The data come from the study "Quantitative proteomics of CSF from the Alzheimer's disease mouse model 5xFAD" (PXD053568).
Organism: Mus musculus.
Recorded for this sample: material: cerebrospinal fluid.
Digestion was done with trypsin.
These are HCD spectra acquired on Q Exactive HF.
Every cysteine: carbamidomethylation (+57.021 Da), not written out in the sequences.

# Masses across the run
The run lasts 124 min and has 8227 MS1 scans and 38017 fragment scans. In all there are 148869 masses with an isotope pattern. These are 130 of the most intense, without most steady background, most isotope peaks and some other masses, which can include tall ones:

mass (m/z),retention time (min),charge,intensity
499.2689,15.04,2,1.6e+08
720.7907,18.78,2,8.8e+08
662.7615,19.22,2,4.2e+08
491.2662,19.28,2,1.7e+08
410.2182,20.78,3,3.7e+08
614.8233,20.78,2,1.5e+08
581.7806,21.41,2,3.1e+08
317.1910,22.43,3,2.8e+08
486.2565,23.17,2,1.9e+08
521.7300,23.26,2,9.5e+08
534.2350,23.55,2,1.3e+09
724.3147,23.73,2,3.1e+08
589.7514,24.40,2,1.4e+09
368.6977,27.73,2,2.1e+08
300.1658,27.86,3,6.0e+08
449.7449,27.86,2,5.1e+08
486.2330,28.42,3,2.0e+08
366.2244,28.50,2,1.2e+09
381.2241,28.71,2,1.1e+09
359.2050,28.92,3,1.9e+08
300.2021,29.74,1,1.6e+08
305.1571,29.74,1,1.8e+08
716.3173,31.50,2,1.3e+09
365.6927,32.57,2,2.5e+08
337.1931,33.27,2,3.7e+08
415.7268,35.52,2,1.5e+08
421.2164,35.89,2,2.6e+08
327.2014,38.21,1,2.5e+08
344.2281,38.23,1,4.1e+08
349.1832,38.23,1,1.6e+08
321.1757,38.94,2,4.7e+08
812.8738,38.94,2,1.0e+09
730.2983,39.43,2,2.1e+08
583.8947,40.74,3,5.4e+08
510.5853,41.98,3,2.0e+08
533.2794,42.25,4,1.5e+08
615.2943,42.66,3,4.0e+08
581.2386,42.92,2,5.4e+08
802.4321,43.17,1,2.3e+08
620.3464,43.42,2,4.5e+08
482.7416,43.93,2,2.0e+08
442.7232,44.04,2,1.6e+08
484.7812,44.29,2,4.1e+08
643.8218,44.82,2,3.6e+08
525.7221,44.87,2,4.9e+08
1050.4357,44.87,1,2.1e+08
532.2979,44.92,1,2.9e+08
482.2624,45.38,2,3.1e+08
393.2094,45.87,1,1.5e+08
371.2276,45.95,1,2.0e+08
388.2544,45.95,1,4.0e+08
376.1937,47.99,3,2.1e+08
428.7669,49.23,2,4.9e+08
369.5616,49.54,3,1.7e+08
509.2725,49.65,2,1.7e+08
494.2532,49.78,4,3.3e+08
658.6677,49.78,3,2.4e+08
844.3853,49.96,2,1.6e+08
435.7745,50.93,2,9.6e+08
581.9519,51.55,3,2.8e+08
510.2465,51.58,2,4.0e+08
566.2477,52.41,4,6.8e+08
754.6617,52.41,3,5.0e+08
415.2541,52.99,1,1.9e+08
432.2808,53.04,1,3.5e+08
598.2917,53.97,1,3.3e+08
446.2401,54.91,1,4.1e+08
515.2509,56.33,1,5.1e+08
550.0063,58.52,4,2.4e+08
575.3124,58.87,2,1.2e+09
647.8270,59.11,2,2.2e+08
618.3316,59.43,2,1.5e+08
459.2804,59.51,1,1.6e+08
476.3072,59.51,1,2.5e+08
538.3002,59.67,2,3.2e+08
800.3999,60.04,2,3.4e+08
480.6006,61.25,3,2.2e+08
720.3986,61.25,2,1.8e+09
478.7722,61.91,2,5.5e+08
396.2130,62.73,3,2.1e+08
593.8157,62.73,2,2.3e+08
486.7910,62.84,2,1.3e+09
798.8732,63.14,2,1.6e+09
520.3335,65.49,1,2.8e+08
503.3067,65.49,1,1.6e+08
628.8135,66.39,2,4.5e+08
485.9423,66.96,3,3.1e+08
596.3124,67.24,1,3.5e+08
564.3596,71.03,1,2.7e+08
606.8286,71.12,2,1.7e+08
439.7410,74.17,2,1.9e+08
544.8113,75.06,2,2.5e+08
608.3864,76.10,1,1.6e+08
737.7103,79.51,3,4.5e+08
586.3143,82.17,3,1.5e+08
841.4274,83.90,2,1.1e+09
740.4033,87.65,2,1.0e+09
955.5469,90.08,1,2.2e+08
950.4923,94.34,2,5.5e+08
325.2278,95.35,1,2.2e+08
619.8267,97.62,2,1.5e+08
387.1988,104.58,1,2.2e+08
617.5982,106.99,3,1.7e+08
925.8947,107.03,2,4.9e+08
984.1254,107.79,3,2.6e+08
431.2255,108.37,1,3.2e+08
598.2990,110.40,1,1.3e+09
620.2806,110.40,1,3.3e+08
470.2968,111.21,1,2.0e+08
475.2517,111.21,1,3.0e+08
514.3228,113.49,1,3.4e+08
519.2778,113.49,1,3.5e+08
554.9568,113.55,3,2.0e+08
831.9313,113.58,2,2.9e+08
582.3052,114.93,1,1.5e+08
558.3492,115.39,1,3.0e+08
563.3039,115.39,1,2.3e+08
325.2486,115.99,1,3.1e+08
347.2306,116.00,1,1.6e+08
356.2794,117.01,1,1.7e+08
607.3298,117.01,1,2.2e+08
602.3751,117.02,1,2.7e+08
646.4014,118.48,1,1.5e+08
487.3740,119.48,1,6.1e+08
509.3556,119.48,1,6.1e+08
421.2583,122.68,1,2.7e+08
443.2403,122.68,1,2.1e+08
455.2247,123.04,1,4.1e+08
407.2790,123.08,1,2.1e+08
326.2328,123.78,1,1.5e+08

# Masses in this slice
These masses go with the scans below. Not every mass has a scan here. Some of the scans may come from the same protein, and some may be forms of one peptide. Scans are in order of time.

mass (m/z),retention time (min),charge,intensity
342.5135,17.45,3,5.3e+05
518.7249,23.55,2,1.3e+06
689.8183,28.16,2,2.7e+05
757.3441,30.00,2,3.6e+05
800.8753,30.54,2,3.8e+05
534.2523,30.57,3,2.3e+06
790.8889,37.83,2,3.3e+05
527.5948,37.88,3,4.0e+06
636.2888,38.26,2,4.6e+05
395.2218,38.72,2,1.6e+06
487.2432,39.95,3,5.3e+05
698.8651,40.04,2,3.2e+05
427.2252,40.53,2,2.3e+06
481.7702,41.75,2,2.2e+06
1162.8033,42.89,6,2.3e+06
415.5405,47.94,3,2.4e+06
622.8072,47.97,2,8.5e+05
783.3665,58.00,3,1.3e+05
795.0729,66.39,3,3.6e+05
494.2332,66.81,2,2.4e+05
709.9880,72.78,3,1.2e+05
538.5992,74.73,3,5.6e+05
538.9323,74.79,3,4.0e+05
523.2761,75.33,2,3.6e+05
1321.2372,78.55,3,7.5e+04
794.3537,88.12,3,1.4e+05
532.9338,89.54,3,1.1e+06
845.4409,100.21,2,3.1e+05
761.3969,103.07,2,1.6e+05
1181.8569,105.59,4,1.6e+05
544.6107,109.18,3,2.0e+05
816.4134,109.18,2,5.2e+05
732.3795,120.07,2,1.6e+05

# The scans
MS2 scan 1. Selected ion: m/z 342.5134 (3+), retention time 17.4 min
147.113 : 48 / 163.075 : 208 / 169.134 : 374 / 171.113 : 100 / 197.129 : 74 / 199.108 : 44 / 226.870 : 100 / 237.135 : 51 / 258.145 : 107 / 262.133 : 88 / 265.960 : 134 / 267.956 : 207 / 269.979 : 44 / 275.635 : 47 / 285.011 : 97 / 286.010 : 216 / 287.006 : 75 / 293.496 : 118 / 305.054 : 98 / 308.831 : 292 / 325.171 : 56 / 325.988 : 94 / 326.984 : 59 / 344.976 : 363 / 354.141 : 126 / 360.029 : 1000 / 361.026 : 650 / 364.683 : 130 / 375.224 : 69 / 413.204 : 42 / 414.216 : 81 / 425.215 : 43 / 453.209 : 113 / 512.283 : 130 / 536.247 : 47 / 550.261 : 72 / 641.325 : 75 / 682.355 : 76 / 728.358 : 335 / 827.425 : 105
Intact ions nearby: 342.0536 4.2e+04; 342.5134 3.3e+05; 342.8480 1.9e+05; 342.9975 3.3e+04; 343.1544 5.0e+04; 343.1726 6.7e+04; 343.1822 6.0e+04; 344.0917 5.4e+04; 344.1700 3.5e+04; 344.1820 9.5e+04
Fragment ions: 147.113 is y1 +K; 375.224 is y3 +LD; 512.283 is y4 +H; 641.325 is y5 +E; 728.358 is y6 +S; 364.683 is y6 2+; 827.425 is y7 +V; 414.216 is y7 2+; 308.831 is y8 3+ +P; 199.108 is b2 +TP; 171.113 is a2
Potential peptides:
1. TPVSEHLDK, near certain, 99%

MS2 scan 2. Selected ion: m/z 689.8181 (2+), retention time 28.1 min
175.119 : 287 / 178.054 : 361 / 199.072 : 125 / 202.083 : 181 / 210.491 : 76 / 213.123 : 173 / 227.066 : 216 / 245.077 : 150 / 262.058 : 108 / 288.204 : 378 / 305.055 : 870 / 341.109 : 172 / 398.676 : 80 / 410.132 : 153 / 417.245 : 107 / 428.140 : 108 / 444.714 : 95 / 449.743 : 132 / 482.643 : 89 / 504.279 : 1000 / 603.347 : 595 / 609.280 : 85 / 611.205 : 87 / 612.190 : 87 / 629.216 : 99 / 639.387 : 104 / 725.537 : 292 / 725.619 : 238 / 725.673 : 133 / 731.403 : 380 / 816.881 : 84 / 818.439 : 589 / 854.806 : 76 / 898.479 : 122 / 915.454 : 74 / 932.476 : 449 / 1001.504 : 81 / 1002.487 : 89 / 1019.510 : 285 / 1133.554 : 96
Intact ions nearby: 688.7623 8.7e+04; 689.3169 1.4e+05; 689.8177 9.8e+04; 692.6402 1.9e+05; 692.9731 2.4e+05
Fragment ions: 175.119 is y1 +R; 288.204 is y2 +L; 417.245 is y3 +E; 504.279 is y4 +S; 603.347 is y5 +V; 731.403 is y6 +Q; 818.439 is y7 +S; 932.476 is y8 +N; 1019.510 is y9 +S; 1133.554 is y10 +N; 245.077 is b2 +ED; 915.454 is y8-NH3; 1001.504 is y9-H2O; 1002.487 is y9-NH3; 227.066 is b2-H2O; 341.109 is b3-H2O; 428.140 is b4-H2O; 629.216 is b6-H2O; 202.083 is int. NS
Potential peptides:
1. EDNSNSQVSELR isolated at M+1, near certain, 99%

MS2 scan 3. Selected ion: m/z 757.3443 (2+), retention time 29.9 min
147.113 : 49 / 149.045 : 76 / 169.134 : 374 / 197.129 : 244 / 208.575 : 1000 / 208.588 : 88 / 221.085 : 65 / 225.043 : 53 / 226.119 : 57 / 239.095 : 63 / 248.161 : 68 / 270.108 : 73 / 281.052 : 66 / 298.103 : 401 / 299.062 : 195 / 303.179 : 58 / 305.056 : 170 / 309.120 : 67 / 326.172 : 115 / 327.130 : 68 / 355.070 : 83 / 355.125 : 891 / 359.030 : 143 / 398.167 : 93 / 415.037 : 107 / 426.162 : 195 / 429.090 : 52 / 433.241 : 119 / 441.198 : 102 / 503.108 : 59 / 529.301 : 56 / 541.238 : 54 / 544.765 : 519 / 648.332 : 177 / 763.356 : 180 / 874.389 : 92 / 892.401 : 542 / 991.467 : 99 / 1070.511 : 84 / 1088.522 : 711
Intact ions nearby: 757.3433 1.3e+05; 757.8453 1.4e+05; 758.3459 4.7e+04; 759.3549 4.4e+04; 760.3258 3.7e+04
Fragment ions: -
Potential peptides: unknown

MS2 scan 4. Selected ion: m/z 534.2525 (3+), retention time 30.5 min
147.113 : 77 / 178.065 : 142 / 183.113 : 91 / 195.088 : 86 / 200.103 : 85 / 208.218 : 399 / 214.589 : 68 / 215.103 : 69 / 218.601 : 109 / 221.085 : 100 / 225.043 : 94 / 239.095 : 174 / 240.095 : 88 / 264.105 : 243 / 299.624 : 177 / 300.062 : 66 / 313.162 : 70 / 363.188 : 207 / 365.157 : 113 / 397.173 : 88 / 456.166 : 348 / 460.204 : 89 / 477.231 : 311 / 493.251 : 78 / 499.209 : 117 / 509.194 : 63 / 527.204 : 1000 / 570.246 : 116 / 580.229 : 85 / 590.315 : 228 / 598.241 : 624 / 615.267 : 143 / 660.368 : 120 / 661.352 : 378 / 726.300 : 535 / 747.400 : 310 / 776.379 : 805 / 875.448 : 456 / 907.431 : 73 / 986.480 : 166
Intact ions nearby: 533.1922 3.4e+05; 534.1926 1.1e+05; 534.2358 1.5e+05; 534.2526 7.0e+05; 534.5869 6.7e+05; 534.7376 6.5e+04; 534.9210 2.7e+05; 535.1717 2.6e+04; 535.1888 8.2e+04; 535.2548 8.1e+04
Fragment ions: 147.113 is y1 +K; 363.188 is y3 +SE; 477.231 is y4 +N; 590.315 is y5 +L; 661.352 is y6 +A; 776.379 is y7 +D; 875.448 is y8 +V; 195.088 is b2 +HG; 456.166 is b4 +TC; 527.204 is b5 +A; 264.105 is b5 2+; 598.241 is b6 +A; 299.624 is b6 2+; 726.300 is b7 +Q; 460.204 is y4-NH3; 986.480 is y9-NH3; 493.251 is y9-H2O 2+; 509.194 is b5-H2O; 580.229 is b6-H2O; 499.209 is a5; 570.246 is a6; 200.103 is int. AQ; 215.103 is int. VD
Potential peptides:
1. HGTCAAQVDALNSEK, near certain, 99%

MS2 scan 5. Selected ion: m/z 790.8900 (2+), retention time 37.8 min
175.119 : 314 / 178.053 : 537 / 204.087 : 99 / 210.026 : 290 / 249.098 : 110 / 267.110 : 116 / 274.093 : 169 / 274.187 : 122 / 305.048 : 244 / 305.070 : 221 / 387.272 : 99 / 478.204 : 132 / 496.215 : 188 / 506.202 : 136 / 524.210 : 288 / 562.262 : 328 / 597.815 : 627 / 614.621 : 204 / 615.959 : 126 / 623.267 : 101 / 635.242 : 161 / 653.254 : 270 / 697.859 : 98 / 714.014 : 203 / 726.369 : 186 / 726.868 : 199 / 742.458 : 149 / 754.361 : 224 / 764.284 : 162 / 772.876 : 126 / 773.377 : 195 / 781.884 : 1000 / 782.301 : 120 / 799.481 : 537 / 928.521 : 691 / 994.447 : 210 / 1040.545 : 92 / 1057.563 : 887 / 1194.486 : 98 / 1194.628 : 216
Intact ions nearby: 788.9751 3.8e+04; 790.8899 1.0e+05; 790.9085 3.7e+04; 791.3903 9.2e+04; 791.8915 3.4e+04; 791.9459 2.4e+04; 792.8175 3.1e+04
Fragment ions: 175.119 is y1 +R; 274.187 is y2 +V; 387.272 is y3 +L; 742.458 is y7; 799.481 is y8 +G; 928.521 is y9 +E; 1057.563 is y10 +E; 1194.628 is y11 +H; 597.815 is y11 2+; 697.859 is y13 2+ +AE; 726.369 is y14 2+ +G; 524.210 is b5; 653.254 is b6 +E; 782.301 is b7 +E; 1040.545 is y10-NH3; 506.202 is b5-H2O; 635.242 is b6-H2O; 764.284 is b7-H2O; 496.215 is a5; 781.884 is precursor-H2O 2+; 249.098 is int. EH-H2O; 267.110 is int. EH; 726.868 is y14 2+ isotope
Potential peptides:
1. EGAEHEEGGNAILVR, near certain, 99%

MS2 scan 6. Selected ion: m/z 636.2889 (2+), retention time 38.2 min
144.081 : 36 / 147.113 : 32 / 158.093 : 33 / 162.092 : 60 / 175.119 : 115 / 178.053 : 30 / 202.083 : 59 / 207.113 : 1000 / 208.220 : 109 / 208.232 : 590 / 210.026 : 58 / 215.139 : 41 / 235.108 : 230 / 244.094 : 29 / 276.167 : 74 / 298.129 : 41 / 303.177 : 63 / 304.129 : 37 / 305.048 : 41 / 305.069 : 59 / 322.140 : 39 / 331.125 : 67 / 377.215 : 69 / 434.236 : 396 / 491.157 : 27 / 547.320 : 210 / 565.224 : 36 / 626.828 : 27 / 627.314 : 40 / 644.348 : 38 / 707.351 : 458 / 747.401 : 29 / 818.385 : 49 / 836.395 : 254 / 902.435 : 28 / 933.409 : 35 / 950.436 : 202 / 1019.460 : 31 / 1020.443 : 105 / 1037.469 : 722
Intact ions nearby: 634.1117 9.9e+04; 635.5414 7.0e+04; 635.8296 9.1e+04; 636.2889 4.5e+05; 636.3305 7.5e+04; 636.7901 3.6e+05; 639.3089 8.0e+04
Fragment ions: 175.119 is y1 +R; 276.167 is y2 +T; 377.215 is y3 +T; 434.236 is y4 +G; 547.320 is y5 +L; 707.351 is y6 +C; 836.395 is y7 +E; 950.436 is y8 +N; 1037.469 is y9 +S; 235.108 is b2 +SF; 322.140 is b3 +S; 565.224 is b5 +NE; 158.093 is y1-NH3; 818.385 is y7-H2O; 933.409 is y8-NH3; 1019.460 is y9-H2O; 1020.443 is y9-NH3; 304.129 is b3-H2O; 207.113 is a2; 202.083 is int. SN; 244.094 is int. NE; 331.125 is int. SNE; 491.157 is int. SNEC
Potential peptides:
1. SFSNECLGTTR, near certain, 99%

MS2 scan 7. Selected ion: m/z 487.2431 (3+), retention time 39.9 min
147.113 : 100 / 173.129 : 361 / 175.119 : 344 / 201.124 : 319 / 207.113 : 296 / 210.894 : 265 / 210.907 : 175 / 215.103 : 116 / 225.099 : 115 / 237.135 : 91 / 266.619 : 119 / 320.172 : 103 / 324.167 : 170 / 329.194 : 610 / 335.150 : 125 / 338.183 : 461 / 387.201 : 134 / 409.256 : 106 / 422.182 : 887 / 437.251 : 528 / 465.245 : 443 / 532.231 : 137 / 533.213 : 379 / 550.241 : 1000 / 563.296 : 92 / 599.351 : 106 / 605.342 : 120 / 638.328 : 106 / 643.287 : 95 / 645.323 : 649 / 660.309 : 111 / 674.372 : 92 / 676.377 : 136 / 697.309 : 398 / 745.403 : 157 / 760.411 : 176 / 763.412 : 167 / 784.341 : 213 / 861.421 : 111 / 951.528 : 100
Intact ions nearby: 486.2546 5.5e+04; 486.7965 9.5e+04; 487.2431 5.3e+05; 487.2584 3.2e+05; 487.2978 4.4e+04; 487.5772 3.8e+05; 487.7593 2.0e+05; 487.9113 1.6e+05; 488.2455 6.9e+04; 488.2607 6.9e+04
Fragment ions: 175.119 is y1 +R; 335.150 is y2 +C; 422.182 is y3 +S; 550.241 is y4 +Q; 697.309 is y5 +F; 784.341 is y6 +S; 201.124 is b2 +IS; 338.183 is b3 +H; 437.251 is b4 +V; 605.342 is b6 +PA; 676.377 is b7 +A; 763.412 is b8 +S; 532.231 is y4-H2O; 533.213 is y4-NH3; 266.619 is y4-H2O 2+; 320.172 is b3-H2O; 745.403 is b8-H2O; 173.129 is a2; 409.256 is a4; 225.099 is int. SH; 237.135 is int. HV; 324.167 is int. SHV
Potential peptides:
1. ISHVPAASFQSCR, near certain, 99%

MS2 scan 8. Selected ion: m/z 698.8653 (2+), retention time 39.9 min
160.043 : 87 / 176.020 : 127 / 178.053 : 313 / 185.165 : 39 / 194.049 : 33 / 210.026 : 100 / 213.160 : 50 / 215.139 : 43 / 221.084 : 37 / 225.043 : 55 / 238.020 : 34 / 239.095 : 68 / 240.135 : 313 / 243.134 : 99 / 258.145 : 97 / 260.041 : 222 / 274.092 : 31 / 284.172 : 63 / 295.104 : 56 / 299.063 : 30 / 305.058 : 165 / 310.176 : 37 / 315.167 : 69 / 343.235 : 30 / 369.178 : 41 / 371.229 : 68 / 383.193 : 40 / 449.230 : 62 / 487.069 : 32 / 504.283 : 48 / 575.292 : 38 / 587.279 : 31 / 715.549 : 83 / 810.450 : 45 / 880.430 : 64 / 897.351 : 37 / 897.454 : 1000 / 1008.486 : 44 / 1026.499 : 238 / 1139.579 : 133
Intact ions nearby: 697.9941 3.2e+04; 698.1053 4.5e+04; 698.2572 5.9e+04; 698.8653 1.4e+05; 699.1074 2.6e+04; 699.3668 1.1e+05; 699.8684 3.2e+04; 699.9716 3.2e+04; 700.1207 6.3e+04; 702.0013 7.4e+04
Fragment ions: 587.279 is y7; 897.454 is y10 +PGR; 449.230 is y10 2+; 1026.499 is y11 +E; 1139.579 is y12 +L; 258.145 is b3 +ASV; 371.229 is b4 +L; 810.450 is b8; 880.430 is y10-NH3; 1008.486 is y11-H2O; 240.135 is b3-H2O; 343.235 is a4; 185.165 is int. VL-CO; 213.160 is int. VL; 215.139 is int. LE-CO; 243.134 is int. LE
Potential peptides:
1. ASVLEPGRPASAGNA, very likely, 90%

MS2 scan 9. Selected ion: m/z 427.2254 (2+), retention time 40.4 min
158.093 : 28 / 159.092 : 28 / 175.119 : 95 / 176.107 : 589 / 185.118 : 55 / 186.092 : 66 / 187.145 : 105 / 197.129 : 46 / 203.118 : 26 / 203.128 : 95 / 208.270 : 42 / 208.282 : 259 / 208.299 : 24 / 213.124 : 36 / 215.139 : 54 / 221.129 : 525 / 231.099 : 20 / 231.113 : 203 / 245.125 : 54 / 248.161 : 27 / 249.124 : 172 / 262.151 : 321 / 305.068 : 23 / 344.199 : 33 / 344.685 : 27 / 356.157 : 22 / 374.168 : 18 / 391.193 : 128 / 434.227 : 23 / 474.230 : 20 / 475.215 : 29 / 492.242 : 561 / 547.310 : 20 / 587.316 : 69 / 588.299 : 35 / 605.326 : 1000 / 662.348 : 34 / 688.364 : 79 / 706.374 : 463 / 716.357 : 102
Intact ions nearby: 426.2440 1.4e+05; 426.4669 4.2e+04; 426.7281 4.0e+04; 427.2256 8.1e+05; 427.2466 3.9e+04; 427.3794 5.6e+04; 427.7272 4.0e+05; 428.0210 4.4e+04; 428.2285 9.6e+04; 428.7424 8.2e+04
Fragment ions: 175.119 is y1 +R; 262.151 is y2 +S; 391.193 is y3 +E; 492.242 is y4 +T; 605.326 is y5 +L; 706.374 is y6 +T; 249.124 is b2 +FT; 158.093 is y1-NH3; 245.125 is y2-NH3; 374.168 is y3-NH3; 474.230 is y4-H2O; 475.215 is y4-NH3; 587.316 is y5-H2O; 588.299 is y5-NH3; 688.364 is y6-H2O; 344.685 is y6-H2O 2+; 231.113 is b2-H2O; 344.199 is b3-H2O; 221.129 is a2; 187.145 is int. TL-CO; 197.129 is int. TL-H2O; 215.139 is int. TL; 231.099 is int. TE
Potential peptides:
1. FTLTESR, near certain, 99%

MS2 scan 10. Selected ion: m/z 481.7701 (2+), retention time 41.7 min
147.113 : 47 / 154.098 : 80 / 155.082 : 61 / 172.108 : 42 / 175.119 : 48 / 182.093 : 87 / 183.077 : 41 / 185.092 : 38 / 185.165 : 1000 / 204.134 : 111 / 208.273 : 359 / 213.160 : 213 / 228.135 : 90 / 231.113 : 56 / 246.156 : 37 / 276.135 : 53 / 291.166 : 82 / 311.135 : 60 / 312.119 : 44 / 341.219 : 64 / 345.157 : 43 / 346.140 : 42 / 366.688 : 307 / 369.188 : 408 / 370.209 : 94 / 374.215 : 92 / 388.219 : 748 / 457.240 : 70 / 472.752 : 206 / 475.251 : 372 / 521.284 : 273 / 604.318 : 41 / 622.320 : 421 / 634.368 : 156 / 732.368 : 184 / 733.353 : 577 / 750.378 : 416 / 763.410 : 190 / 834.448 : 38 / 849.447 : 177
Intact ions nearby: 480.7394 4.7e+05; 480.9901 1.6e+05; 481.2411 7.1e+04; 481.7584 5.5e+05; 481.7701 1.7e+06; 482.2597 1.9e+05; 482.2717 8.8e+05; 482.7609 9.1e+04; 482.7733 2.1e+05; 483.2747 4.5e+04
Fragment ions: 147.113 is y1 +K; 204.134 is y2 +G; 291.166 is y3 +S; 388.219 is y4 +P; 475.251 is y5 +S; 622.320 is y6 +F; 750.378 is y7 +Q; 849.447 is y8 +V; 213.160 is b2 +IV; 341.219 is b3 +Q; 370.209 is y4-H2O; 457.240 is y5-H2O; 732.368 is y7-H2O; 733.353 is y7-NH3; 366.688 is y7-H2O 2+; 185.165 is a2; 185.092 is int. SP; 228.135 is int. VQ; 276.135 is int. QF
Potential peptides:
1. IVQFSPSGK, near certain, 99%

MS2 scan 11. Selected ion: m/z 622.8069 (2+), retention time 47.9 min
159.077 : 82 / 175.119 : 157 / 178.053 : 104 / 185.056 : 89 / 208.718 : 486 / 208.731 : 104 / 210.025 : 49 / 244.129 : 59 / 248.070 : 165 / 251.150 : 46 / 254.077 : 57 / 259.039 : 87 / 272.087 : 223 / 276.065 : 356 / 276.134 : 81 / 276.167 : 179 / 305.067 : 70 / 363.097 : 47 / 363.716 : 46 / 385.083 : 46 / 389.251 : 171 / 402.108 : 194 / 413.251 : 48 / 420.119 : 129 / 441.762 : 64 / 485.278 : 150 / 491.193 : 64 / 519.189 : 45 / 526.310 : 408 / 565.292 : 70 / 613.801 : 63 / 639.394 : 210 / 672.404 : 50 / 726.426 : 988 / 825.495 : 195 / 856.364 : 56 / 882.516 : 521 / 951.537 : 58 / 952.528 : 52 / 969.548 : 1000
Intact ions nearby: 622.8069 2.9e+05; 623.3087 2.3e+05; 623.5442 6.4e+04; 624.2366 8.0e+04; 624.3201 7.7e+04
Fragment ions: 175.119 is y1 +R; 276.167 is y2 +T; 389.251 is y3 +L; 526.310 is y4 +H; 639.394 is y5 +L; 726.426 is y6 +S; 363.716 is y6 2+; 825.495 is y7 +V; 413.251 is y7 2+; 882.516 is y8 +G; 441.762 is y8 2+; 969.548 is y9 +S; 485.278 is y9 2+; 565.292 is y10 2+ +C; 276.065 is b2 +DC; 363.097 is b3 +S; 420.119 is b4 +G; 519.189 is b5 +V; 856.364 is b8 +SLH; 951.537 is y9-H2O; 952.528 is y9-NH3; 402.108 is b4-H2O; 248.070 is a2; 491.193 is a5; 613.801 is precursor-H2O 2+; 244.129 is int. SGV; 251.150 is int. LH
Potential peptides:
1. DCSGVSLHLTR, near certain, 99%

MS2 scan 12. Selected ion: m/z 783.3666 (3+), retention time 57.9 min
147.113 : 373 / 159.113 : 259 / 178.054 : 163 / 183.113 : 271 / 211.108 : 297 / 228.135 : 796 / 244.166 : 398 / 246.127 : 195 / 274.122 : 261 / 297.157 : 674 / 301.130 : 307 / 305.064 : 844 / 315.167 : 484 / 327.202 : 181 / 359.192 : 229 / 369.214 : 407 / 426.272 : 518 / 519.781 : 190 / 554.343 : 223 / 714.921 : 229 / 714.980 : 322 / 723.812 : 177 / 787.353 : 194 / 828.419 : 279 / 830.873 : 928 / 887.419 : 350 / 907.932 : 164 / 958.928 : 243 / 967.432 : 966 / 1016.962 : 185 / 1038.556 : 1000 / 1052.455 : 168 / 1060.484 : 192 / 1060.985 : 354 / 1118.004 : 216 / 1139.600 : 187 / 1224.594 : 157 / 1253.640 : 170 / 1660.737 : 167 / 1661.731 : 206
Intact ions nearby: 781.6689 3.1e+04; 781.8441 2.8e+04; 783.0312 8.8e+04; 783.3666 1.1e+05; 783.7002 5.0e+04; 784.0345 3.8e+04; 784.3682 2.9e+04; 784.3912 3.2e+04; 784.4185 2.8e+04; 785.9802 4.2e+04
Fragment ions: 147.113 is y1 +K; 244.166 is y2 +P; 554.343 is y5 +GPR; 828.419 is y7 +CN; 1038.556 is y9 +PL; 519.781 is y9 2+; 1139.600 is y10 +T; 1253.640 is y11 +N; 787.353 is y13 2+ +CC; 1660.737 is y14 +S; 830.873 is y14 2+; 887.419 is y15 2+ +I; 967.432 is y16 2+ +C; 1016.962 is y17 2+ +V; 1060.484 is y18 2+ +S; 228.135 is b2 +LN; 315.167 is b3 +S; 1052.455 is b18 2+; 958.928 is y16-NH3 2+; 211.108 is b2-NH3; 297.157 is b3-H2O; 246.127 is int. CI-CO; 274.122 is int. CI; 1060.985 is y18 2+ isotope; 1661.731 is y14 isotope
Potential peptides:
1. LNSVCISCCNTPLCNGPRPK isolated at M+1, near certain, 99%

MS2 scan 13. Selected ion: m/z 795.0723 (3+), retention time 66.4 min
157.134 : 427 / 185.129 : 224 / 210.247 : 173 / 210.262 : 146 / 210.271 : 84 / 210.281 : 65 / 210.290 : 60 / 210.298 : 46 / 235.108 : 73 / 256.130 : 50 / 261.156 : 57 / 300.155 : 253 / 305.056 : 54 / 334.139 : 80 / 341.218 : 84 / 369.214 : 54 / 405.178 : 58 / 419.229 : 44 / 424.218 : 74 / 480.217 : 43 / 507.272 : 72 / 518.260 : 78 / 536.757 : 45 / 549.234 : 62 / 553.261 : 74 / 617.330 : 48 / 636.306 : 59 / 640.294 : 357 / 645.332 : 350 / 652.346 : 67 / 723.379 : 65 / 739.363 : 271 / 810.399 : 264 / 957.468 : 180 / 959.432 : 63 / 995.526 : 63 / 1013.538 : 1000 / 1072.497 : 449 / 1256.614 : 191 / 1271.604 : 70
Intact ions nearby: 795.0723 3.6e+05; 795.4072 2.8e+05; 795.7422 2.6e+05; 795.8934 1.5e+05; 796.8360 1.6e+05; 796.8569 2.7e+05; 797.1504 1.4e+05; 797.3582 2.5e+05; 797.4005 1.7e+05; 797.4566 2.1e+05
Fragment ions: 645.332 is y6; 1013.538 is y10; 507.272 is y10 2+; 549.234 is b5; 959.432 is b9; 1271.604 is b12 +LQA; 995.526 is y10-H2O; 256.130 is int. PTG; 369.214 is int. AVPT; 652.346 is int. PQQGLQ
Potential peptides:
1. VTTSCPQQGLQAVPTGIPASSQR, very likely, 90%

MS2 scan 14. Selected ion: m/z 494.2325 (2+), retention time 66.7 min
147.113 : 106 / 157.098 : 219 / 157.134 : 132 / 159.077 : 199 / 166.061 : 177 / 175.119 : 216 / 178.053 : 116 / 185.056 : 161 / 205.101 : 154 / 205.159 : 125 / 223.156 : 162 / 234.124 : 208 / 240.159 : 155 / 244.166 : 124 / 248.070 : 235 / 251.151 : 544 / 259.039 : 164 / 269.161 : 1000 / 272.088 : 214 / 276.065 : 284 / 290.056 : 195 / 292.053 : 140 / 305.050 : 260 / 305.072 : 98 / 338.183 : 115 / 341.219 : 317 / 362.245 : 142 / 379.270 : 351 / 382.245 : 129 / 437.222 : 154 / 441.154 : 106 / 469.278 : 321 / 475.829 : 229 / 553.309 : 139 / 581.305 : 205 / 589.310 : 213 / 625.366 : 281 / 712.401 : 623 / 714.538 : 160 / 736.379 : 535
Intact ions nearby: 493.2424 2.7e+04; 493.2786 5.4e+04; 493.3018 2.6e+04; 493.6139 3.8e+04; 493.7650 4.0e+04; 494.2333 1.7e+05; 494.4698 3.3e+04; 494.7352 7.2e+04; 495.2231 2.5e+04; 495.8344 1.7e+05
Relative to scan 11, this peptide measures about 257.15 Da lighter. Recurring here: that scan's b2. Moved by the same mass: scan 11's y4 to 269.161 (y2 here), y5 to 382.245 (y3 here), y6 to 469.278 (y4 here), y8 to 625.366 (y6 here), y9 to 712.401 (y7 here).
Fragment ions: 269.161 is y2 +HL; 382.245 is y3 +L; 469.278 is y4 +S; 625.366 is y6 +GV; 712.401 is y7 +S; 276.065 is b2 +DC; 251.151 is y2-H2O; 248.070 is a2; 338.183 is int. SLH
Potential peptides:
1. DCSGVSLHL, near certain, 99%

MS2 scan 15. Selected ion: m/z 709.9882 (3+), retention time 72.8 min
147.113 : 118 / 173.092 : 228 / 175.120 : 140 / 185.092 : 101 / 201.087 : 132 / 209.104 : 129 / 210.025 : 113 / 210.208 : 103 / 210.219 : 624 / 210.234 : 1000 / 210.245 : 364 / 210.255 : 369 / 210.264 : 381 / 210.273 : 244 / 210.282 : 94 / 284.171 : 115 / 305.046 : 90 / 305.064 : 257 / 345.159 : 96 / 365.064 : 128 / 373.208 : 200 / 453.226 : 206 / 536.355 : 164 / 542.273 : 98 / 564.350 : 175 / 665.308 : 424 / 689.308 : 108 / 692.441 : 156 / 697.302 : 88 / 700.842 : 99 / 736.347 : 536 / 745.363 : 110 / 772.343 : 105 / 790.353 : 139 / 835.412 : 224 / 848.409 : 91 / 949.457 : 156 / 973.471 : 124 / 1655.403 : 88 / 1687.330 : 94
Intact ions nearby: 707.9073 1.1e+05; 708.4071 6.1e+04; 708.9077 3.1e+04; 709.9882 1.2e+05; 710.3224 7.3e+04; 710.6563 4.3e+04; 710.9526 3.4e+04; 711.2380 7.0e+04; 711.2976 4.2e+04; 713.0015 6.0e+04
Fragment ions: 175.120 is y1 +R; 453.226 is y3 +MF; 665.308 is y5 +PD; 736.347 is y6 +A; 835.412 is y7 +V; 949.457 is y8 +N; 209.104 is b2 +HA; 542.273 is b5 +VSF; 689.308 is b6 +M(ox); 345.159 is b6 2+; 790.353 is b7 +T; 772.343 is b7-H2O
Potential peptides:
1. HAVSFM(ox)TCTQNVAPDMFR, near certain, 99%

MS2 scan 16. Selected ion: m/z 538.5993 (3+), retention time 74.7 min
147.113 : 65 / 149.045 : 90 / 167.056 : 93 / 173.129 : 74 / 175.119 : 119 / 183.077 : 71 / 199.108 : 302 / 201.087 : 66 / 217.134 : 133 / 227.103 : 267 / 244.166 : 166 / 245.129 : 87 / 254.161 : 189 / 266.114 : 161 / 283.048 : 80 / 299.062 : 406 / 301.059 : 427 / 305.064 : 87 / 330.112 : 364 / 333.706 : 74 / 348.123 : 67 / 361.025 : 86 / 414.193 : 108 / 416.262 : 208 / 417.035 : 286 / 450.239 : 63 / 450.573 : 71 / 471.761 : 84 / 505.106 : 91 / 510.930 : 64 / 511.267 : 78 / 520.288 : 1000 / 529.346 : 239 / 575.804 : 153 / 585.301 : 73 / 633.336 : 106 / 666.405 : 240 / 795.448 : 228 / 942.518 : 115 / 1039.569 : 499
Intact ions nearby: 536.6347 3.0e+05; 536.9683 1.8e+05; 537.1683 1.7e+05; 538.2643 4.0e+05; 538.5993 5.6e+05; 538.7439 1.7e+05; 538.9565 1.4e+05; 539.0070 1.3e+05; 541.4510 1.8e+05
Fragment ions: 175.119 is y1 +R; 416.262 is y3 +LQ; 529.346 is y4 +L; 666.405 is y5 +H; 333.706 is y5 2+; 795.448 is y6 +E; 942.518 is y7 +F; 471.761 is y7 2+; 1039.569 is y8 +P; 520.288 is y8 2+; 633.336 is y10 2+ +PE; 201.087 is b2 +EA; 348.123 is b3 +M(ox); 575.804 is y9-H2O 2+; 183.077 is b2-H2O; 330.112 is b3-H2O; 199.108 is int. PE-CO; 217.134 is int. PF-CO; 227.103 is int. PE; 245.129 is int. PF
Potential peptides:
1. EAM(ox)PEPFEHLLQR isolated at M+1, near certain, 99%

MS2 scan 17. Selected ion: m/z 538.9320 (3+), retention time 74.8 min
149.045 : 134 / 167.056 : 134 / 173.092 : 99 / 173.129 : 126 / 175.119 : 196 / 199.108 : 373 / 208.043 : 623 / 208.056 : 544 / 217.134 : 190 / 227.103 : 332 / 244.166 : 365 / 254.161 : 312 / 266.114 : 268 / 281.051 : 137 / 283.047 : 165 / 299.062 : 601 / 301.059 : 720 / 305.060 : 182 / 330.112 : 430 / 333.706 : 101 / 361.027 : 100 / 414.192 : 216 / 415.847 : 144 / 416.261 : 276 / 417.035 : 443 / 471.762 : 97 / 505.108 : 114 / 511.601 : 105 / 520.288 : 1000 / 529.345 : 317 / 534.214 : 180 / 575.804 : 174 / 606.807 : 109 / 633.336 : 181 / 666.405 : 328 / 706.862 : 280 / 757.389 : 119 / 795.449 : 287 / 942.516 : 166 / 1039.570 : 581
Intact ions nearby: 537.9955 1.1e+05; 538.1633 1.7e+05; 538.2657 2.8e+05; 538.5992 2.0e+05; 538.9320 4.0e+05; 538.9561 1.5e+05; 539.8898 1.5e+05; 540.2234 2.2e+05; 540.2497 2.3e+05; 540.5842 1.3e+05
Fragment ions: 175.119 is y1 +R; 416.261 is y3 +LQ; 529.345 is y4 +L; 666.405 is y5 +H; 333.706 is y5 2+; 795.449 is y6 +E; 942.516 is y7 +F; 471.762 is y7 2+; 1039.570 is y8 +P; 520.288 is y8 2+; 633.336 is y10 2+ +PE; 575.804 is y9-H2O 2+; 330.112 is b3-H2O; 173.092 is a2; 199.108 is int. PE-CO; 227.103 is int. PE
Potential peptides:
1. EAM(ox)PEPFEHLLQR isolated at M+2, near certain, 99%

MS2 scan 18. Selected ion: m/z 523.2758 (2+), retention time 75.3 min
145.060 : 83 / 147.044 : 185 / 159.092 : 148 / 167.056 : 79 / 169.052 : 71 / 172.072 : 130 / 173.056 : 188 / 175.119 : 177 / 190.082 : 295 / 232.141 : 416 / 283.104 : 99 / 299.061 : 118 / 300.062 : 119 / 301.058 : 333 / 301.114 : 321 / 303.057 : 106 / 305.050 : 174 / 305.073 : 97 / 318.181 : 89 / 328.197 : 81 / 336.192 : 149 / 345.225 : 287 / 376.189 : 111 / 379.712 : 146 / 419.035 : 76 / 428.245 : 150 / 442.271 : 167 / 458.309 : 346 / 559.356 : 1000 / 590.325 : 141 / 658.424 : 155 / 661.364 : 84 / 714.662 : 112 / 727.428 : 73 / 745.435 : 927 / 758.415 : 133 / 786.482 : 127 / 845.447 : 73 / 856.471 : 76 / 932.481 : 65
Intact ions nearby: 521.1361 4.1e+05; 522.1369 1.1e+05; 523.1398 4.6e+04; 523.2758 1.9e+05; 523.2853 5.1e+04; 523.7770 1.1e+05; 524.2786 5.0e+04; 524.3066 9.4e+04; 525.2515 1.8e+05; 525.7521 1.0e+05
Fragment ions: 175.119 is y1 +R; 232.141 is y2 +G; 345.225 is y3 +I; 458.309 is y4 +L; 559.356 is y5 +T; 745.435 is y6 +W; 173.056 is b2 +N(deam)G; 301.114 is b3 +Q; 328.197 is y3-NH3; 727.428 is y6-H2O; 856.471 is y7-NH3; 428.245 is y7-H2O 2+; 283.104 is b3-H2O; 145.060 is a2; 159.092 is immonium W
Potential peptides:
1. N(deam)GQWTLIGR, near certain, 98%

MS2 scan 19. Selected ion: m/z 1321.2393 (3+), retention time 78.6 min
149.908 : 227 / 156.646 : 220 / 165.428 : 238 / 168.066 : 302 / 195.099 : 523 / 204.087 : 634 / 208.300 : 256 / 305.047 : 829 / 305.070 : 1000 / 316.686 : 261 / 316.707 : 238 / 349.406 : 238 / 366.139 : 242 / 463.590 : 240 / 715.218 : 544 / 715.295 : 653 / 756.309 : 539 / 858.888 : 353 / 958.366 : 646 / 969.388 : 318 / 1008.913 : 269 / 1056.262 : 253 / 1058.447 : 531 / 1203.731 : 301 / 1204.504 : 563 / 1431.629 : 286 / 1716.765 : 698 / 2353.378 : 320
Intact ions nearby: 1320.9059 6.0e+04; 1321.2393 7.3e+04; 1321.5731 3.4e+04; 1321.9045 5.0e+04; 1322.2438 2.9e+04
Fragment ions: 756.309 is y6; 958.366 is y8 +SD; 1204.504 is y10 +FV; 1431.629 is y13 +GAV; 1716.765 is y16 +PST; 858.888 is y16 2+; 1008.913 is b18 2+; 1058.447 is b19 2+ +V
Potential peptides:
1. SMQP(ox)GSDQNHFCQPTDVAVEPSTGAVFVSDGYCNSR isolated at M+1, long shot, 35%
2. SM(ox)QPGSDQNHFCQPTDVAVEPSTGAVFVSDGYCNSR isolated at M+1, long shot, 20%
The fragments leave the site open.

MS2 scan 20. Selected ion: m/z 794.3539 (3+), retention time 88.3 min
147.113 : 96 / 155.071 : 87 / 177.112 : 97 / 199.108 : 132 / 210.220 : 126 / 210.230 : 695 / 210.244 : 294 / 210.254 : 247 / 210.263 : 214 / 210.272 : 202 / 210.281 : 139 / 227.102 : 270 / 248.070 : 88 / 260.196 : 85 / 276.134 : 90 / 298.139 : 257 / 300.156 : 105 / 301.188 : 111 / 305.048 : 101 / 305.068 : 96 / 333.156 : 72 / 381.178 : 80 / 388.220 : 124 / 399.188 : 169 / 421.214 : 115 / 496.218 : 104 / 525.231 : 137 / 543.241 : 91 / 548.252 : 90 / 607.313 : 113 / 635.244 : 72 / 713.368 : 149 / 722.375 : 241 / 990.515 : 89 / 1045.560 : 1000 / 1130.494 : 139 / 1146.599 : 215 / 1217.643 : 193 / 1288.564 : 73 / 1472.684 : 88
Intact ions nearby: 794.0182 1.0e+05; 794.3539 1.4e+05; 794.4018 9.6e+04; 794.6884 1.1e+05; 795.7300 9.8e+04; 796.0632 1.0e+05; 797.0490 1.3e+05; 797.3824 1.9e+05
Fragment ions: 147.113 is y1 +K; 301.188 is y3 +PG; 388.220 is y4 +S; 548.252 is y5 +C; 1130.494 is y10; 1288.564 is y12 +SA; 1472.684 is y14 +IA; 248.070 is b2 +SC; 635.244 is b7
Potential peptides:
1. SCASSAACLIASAGYQSFCSPGK isolated at M+1, very likely, 90%

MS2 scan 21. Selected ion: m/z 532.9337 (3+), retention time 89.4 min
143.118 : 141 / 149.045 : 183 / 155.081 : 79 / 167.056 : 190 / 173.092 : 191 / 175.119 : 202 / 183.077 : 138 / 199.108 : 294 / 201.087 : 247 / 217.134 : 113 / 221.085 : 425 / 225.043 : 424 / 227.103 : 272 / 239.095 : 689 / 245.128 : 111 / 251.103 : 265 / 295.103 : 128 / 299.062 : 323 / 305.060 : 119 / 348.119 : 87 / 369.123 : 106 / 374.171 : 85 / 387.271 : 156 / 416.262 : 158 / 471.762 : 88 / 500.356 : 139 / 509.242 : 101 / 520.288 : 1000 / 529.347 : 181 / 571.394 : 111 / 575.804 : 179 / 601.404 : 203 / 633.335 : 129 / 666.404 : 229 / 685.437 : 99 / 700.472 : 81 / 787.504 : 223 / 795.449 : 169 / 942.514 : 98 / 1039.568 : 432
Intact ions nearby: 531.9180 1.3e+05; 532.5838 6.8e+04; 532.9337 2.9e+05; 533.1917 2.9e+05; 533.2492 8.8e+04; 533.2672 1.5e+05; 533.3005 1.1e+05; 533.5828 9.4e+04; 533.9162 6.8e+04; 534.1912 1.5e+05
Fragment ions: 175.119 is y1 +R; 416.262 is y3 +LQ; 529.347 is y4 +L; 666.404 is y5 +H; 795.449 is y6 +E; 942.514 is y7 +F; 471.762 is y7 2+; 1039.568 is y8 +P; 520.288 is y8 2+; 633.335 is y10 2+ +PE; 201.087 is b2 +EA; 575.804 is y9-H2O 2+; 183.077 is b2-H2O; 173.092 is a2; 199.108 is int. PE-CO; 217.134 is int. PF-CO; 227.103 is int. PE; 245.128 is int. PF; 374.171 is int. EPF
Potential peptides:
1. EAMPEPFEHLLQR, near certain, 99%

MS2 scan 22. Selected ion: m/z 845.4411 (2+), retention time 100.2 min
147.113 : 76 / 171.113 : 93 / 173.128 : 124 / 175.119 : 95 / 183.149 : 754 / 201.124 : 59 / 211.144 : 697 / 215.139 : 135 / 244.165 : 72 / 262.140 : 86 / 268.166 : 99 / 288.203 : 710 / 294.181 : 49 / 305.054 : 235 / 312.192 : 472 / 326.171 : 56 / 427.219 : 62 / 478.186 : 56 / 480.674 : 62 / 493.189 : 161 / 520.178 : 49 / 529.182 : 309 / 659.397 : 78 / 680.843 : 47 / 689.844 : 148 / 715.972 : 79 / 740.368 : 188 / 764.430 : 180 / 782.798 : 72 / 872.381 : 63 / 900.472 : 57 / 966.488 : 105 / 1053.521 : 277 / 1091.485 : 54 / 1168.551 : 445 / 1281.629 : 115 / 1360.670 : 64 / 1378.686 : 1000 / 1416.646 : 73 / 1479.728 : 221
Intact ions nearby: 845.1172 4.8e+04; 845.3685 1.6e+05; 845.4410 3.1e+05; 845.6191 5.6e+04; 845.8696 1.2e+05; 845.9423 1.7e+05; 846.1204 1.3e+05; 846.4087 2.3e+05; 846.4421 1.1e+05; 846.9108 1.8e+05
Fragment ions: 175.119 is y1 +R; 288.203 is y2 +I; 764.430 is y6; 966.488 is y8 +SD; 1053.521 is y9 +S; 1168.551 is y10 +D; 1281.629 is y11 +I; 1378.686 is y12 +P; 689.844 is y12 2+; 1479.728 is y13 +T; 740.368 is y13 2+; 211.144 is b2 +PI; 312.192 is b3 +T; 1360.670 is y12-H2O; 680.843 is y12-H2O 2+; 294.181 is b3-H2O; 183.149 is a2; 215.139 is int. IT; 326.171 is int. PID; 427.219 is int. TPID
Potential peptides:
1. PITPIDSSDFTLDIR, near certain, 99%

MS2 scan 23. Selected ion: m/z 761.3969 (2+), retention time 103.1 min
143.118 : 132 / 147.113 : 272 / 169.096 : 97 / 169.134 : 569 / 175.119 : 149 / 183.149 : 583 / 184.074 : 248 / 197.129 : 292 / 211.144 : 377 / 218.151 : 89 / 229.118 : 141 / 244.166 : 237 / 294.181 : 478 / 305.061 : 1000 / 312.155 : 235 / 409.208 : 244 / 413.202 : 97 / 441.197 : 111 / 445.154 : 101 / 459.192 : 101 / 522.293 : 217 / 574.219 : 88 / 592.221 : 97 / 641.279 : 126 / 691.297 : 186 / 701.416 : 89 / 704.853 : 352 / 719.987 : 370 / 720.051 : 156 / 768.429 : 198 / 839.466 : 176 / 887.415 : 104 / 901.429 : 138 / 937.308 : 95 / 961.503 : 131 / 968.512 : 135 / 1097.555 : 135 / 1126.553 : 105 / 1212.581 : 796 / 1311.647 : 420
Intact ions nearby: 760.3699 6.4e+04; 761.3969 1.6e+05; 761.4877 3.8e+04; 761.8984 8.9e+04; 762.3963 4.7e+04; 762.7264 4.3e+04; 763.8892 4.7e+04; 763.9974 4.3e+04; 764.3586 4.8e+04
Fragment ions: 147.113 is y1 +K; 294.181 is y2 +F; 409.208 is y3 +D; 522.293 is y4 +I; 768.429 is y6 +FV; 839.466 is y7 +A; 968.512 is y8 +E; 1097.555 is y9 +E; 1212.581 is y10 +D; 1311.647 is y11 +V; 704.853 is y12 2+ +P; 211.144 is b2 +LP; 901.429 is b8; 183.149 is a2; 169.134 is int. PV-CO; 197.129 is int. PV; 229.118 is int. ID; 312.155 is int. PVD; 441.197 is int. PVDE; 445.154 is int. DEEA; 641.279 is int. PVDEEA
Potential peptides:
1. LPVDEEAFVIDFK, near certain, 99%

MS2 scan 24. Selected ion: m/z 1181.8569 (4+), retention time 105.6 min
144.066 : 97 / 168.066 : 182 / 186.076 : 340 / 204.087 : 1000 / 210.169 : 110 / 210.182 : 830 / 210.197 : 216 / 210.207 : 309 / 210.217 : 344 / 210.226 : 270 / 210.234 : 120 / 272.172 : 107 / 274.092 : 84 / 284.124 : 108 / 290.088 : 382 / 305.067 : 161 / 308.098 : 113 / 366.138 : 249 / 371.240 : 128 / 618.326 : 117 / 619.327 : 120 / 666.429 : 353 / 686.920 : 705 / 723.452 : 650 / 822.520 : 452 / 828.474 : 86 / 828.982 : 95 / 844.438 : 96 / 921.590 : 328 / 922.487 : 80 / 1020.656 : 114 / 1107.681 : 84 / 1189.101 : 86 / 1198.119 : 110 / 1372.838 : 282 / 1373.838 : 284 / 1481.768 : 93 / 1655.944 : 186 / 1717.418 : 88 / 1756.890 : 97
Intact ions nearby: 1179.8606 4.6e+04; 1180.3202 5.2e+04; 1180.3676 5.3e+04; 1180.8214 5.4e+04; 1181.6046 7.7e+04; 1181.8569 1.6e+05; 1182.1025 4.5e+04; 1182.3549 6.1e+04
Fragment ions: -
Potential peptides: none found

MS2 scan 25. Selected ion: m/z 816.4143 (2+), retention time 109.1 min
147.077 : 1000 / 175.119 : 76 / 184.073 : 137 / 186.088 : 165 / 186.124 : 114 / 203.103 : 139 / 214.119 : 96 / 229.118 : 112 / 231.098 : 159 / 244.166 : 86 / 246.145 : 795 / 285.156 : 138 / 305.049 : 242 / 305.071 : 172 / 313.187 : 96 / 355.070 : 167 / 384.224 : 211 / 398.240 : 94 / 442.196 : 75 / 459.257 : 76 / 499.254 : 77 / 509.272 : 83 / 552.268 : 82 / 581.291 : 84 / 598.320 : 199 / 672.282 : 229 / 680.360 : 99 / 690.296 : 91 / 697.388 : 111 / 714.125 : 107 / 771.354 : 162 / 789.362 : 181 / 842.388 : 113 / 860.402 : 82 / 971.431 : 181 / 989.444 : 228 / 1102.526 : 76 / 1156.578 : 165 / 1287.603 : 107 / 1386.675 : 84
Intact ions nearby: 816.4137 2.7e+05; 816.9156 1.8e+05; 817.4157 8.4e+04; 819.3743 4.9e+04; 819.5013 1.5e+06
Fragment ions: 147.077 is y1 +Q; 246.145 is y2 +V; 459.257 is y4 +NV; 231.098 is b2 +TE; 690.296 is b7; 789.362 is b8 +V; 860.402 is b9 +A; 989.444 is b10 +E; 1102.526 is b11 +I; 1287.603 is b13 +AN; 1386.675 is b14 +V; 229.118 is y2-NH3; 672.282 is b7-H2O; 771.354 is b8-H2O; 842.388 is b9-H2O; 971.431 is b10-H2O; 203.103 is a2; 186.088 is int. AN; 186.124 is int. NV-CO; 214.119 is int. NV; 285.156 is int. ANV; 313.187 is int. NVV; 384.224 is int. ANVV; 398.240 is int. IANV
Potential peptides:
1. TESGSDLVAEIANVVQ, near certain, 99%

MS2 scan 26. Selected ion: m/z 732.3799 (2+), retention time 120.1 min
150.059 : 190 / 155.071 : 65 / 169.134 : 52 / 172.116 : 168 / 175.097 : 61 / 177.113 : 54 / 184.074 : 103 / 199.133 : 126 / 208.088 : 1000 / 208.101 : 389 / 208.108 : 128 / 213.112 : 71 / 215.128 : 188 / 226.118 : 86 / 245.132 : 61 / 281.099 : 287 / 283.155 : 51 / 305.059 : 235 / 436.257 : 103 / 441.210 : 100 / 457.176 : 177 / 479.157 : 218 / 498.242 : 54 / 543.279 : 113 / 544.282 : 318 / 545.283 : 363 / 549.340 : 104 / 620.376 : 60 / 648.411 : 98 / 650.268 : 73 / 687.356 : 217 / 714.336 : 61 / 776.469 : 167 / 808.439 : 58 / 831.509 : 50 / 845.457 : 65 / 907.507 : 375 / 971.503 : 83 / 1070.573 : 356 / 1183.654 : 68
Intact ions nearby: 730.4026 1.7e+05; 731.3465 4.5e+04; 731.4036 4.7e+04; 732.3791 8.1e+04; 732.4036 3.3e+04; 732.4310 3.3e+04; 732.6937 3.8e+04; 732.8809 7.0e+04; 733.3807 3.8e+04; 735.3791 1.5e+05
Fragment ions: 150.059 is y1 +M; 281.099 is y2 +M; 648.411 is b6; 776.469 is b8 +AG; 907.507 is b9 +M; 1070.573 is b10 +Y; 1183.654 is b11 +L; 169.134 is a2; 436.257 is int. PQPL; 549.340 is int. PQPLI; 620.376 is int. PQPLIA
Potential peptides:
1. VPQPLIAGMYLMM, near certain, 99%

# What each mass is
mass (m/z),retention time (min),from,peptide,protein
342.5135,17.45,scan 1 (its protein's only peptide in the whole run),TPVSEHLDK,St6galnac1 (rests on one peptide)
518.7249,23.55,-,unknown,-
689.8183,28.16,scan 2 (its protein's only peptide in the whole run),EDNSNSQVSELR isolated at M+1,Efcab14 (rests on one peptide)
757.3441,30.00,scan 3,unknown,-
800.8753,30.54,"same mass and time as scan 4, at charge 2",HGTCAAQVDALNSEK,Rnaset2b
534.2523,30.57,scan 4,HGTCAAQVDALNSEK,Rnaset2b
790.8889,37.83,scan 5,EGAEHEEGGNAILVR,Pam
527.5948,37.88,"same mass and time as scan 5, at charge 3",EGAEHEEGGNAILVR,Pam
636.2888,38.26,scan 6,SFSNECLGTTR,Pam
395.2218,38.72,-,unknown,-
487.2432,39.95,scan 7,ISHVPAASFQSCR,Rtn4r
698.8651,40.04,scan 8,ASVLEPGRPASAGNA,Rtn4r
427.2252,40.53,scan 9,FTLTESR,Pam
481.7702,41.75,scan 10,IVQFSPSGK,Pam
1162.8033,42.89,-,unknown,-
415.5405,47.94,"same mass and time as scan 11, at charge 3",DCSGVSLHLTR,Pam
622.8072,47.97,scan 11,DCSGVSLHLTR,Pam
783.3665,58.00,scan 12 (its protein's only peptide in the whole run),LNSVCISCCNTPLCNGPRPK isolated at M+1,Lypd1 (rests on one peptide)
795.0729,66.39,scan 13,VTTSCPQQGLQAVPTGIPASSQR,Rtn4r
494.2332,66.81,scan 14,DCSGVSLHL,Pam
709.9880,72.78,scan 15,HAVSFM(ox)TCTQNVAPDMFR,Pam
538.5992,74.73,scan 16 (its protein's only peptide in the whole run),EAM(ox)PEPFEHLLQR isolated at M+1,Tac1 (rests on one peptide)
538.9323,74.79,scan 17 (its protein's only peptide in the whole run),EAM(ox)PEPFEHLLQR isolated at M+2,Tac1 (rests on one peptide)
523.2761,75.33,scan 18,N(deam)GQWTLIGR,Pam
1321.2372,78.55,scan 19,SMQP(ox)GSDQNHFCQPTDVAVEPSTGAVFVSDGYCNSR isolated at M+1 (only a guess),"Pam, if the peptide is right"
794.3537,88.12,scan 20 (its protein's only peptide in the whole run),SCASSAACLIASAGYQSFCSPGK isolated at M+1,Lypd1 (rests on one peptide)
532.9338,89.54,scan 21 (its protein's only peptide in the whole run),EAMPEPFEHLLQR,Tac1 (rests on one peptide)
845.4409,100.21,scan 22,PITPIDSSDFTLDIR,Pam
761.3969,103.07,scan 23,LPVDEEAFVIDFK,Pam
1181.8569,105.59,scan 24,unknown,-
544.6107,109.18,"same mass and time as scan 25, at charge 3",TESGSDLVAEIANVVQ,Pam
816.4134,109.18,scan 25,TESGSDLVAEIANVVQ,Pam
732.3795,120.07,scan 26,VPQPLIAGMYLMM,Pam

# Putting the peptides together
- Scans 5, 6, 9, 10, 11, 14, 15, 18, 22, 23, 25 and 26: 12 peptides of Peptidyl-glycine alpha-amidating monooxygenase (Pam, P97467). These scans cover residues 41-66, 85-97, 184-207, 256-264, 326-343, 420-435, 446-460, 659-667 and 809-815 of its 979 residues. Scan 19 may belong here too.
- Scans 7, 8 and 13: 3 peptides of Reticulon-4 receptor (Rtn4r, Q99PI8). These scans cover residues 39-61, 69-81 and 344-358 of its 473 residues.
- Scans 12 and 20: 2 peptides of Ly6/PLAUR domain-containing protein 1 (Lypd1, Q8BLC3). These scans cover residues 70-112 of its 141 residues.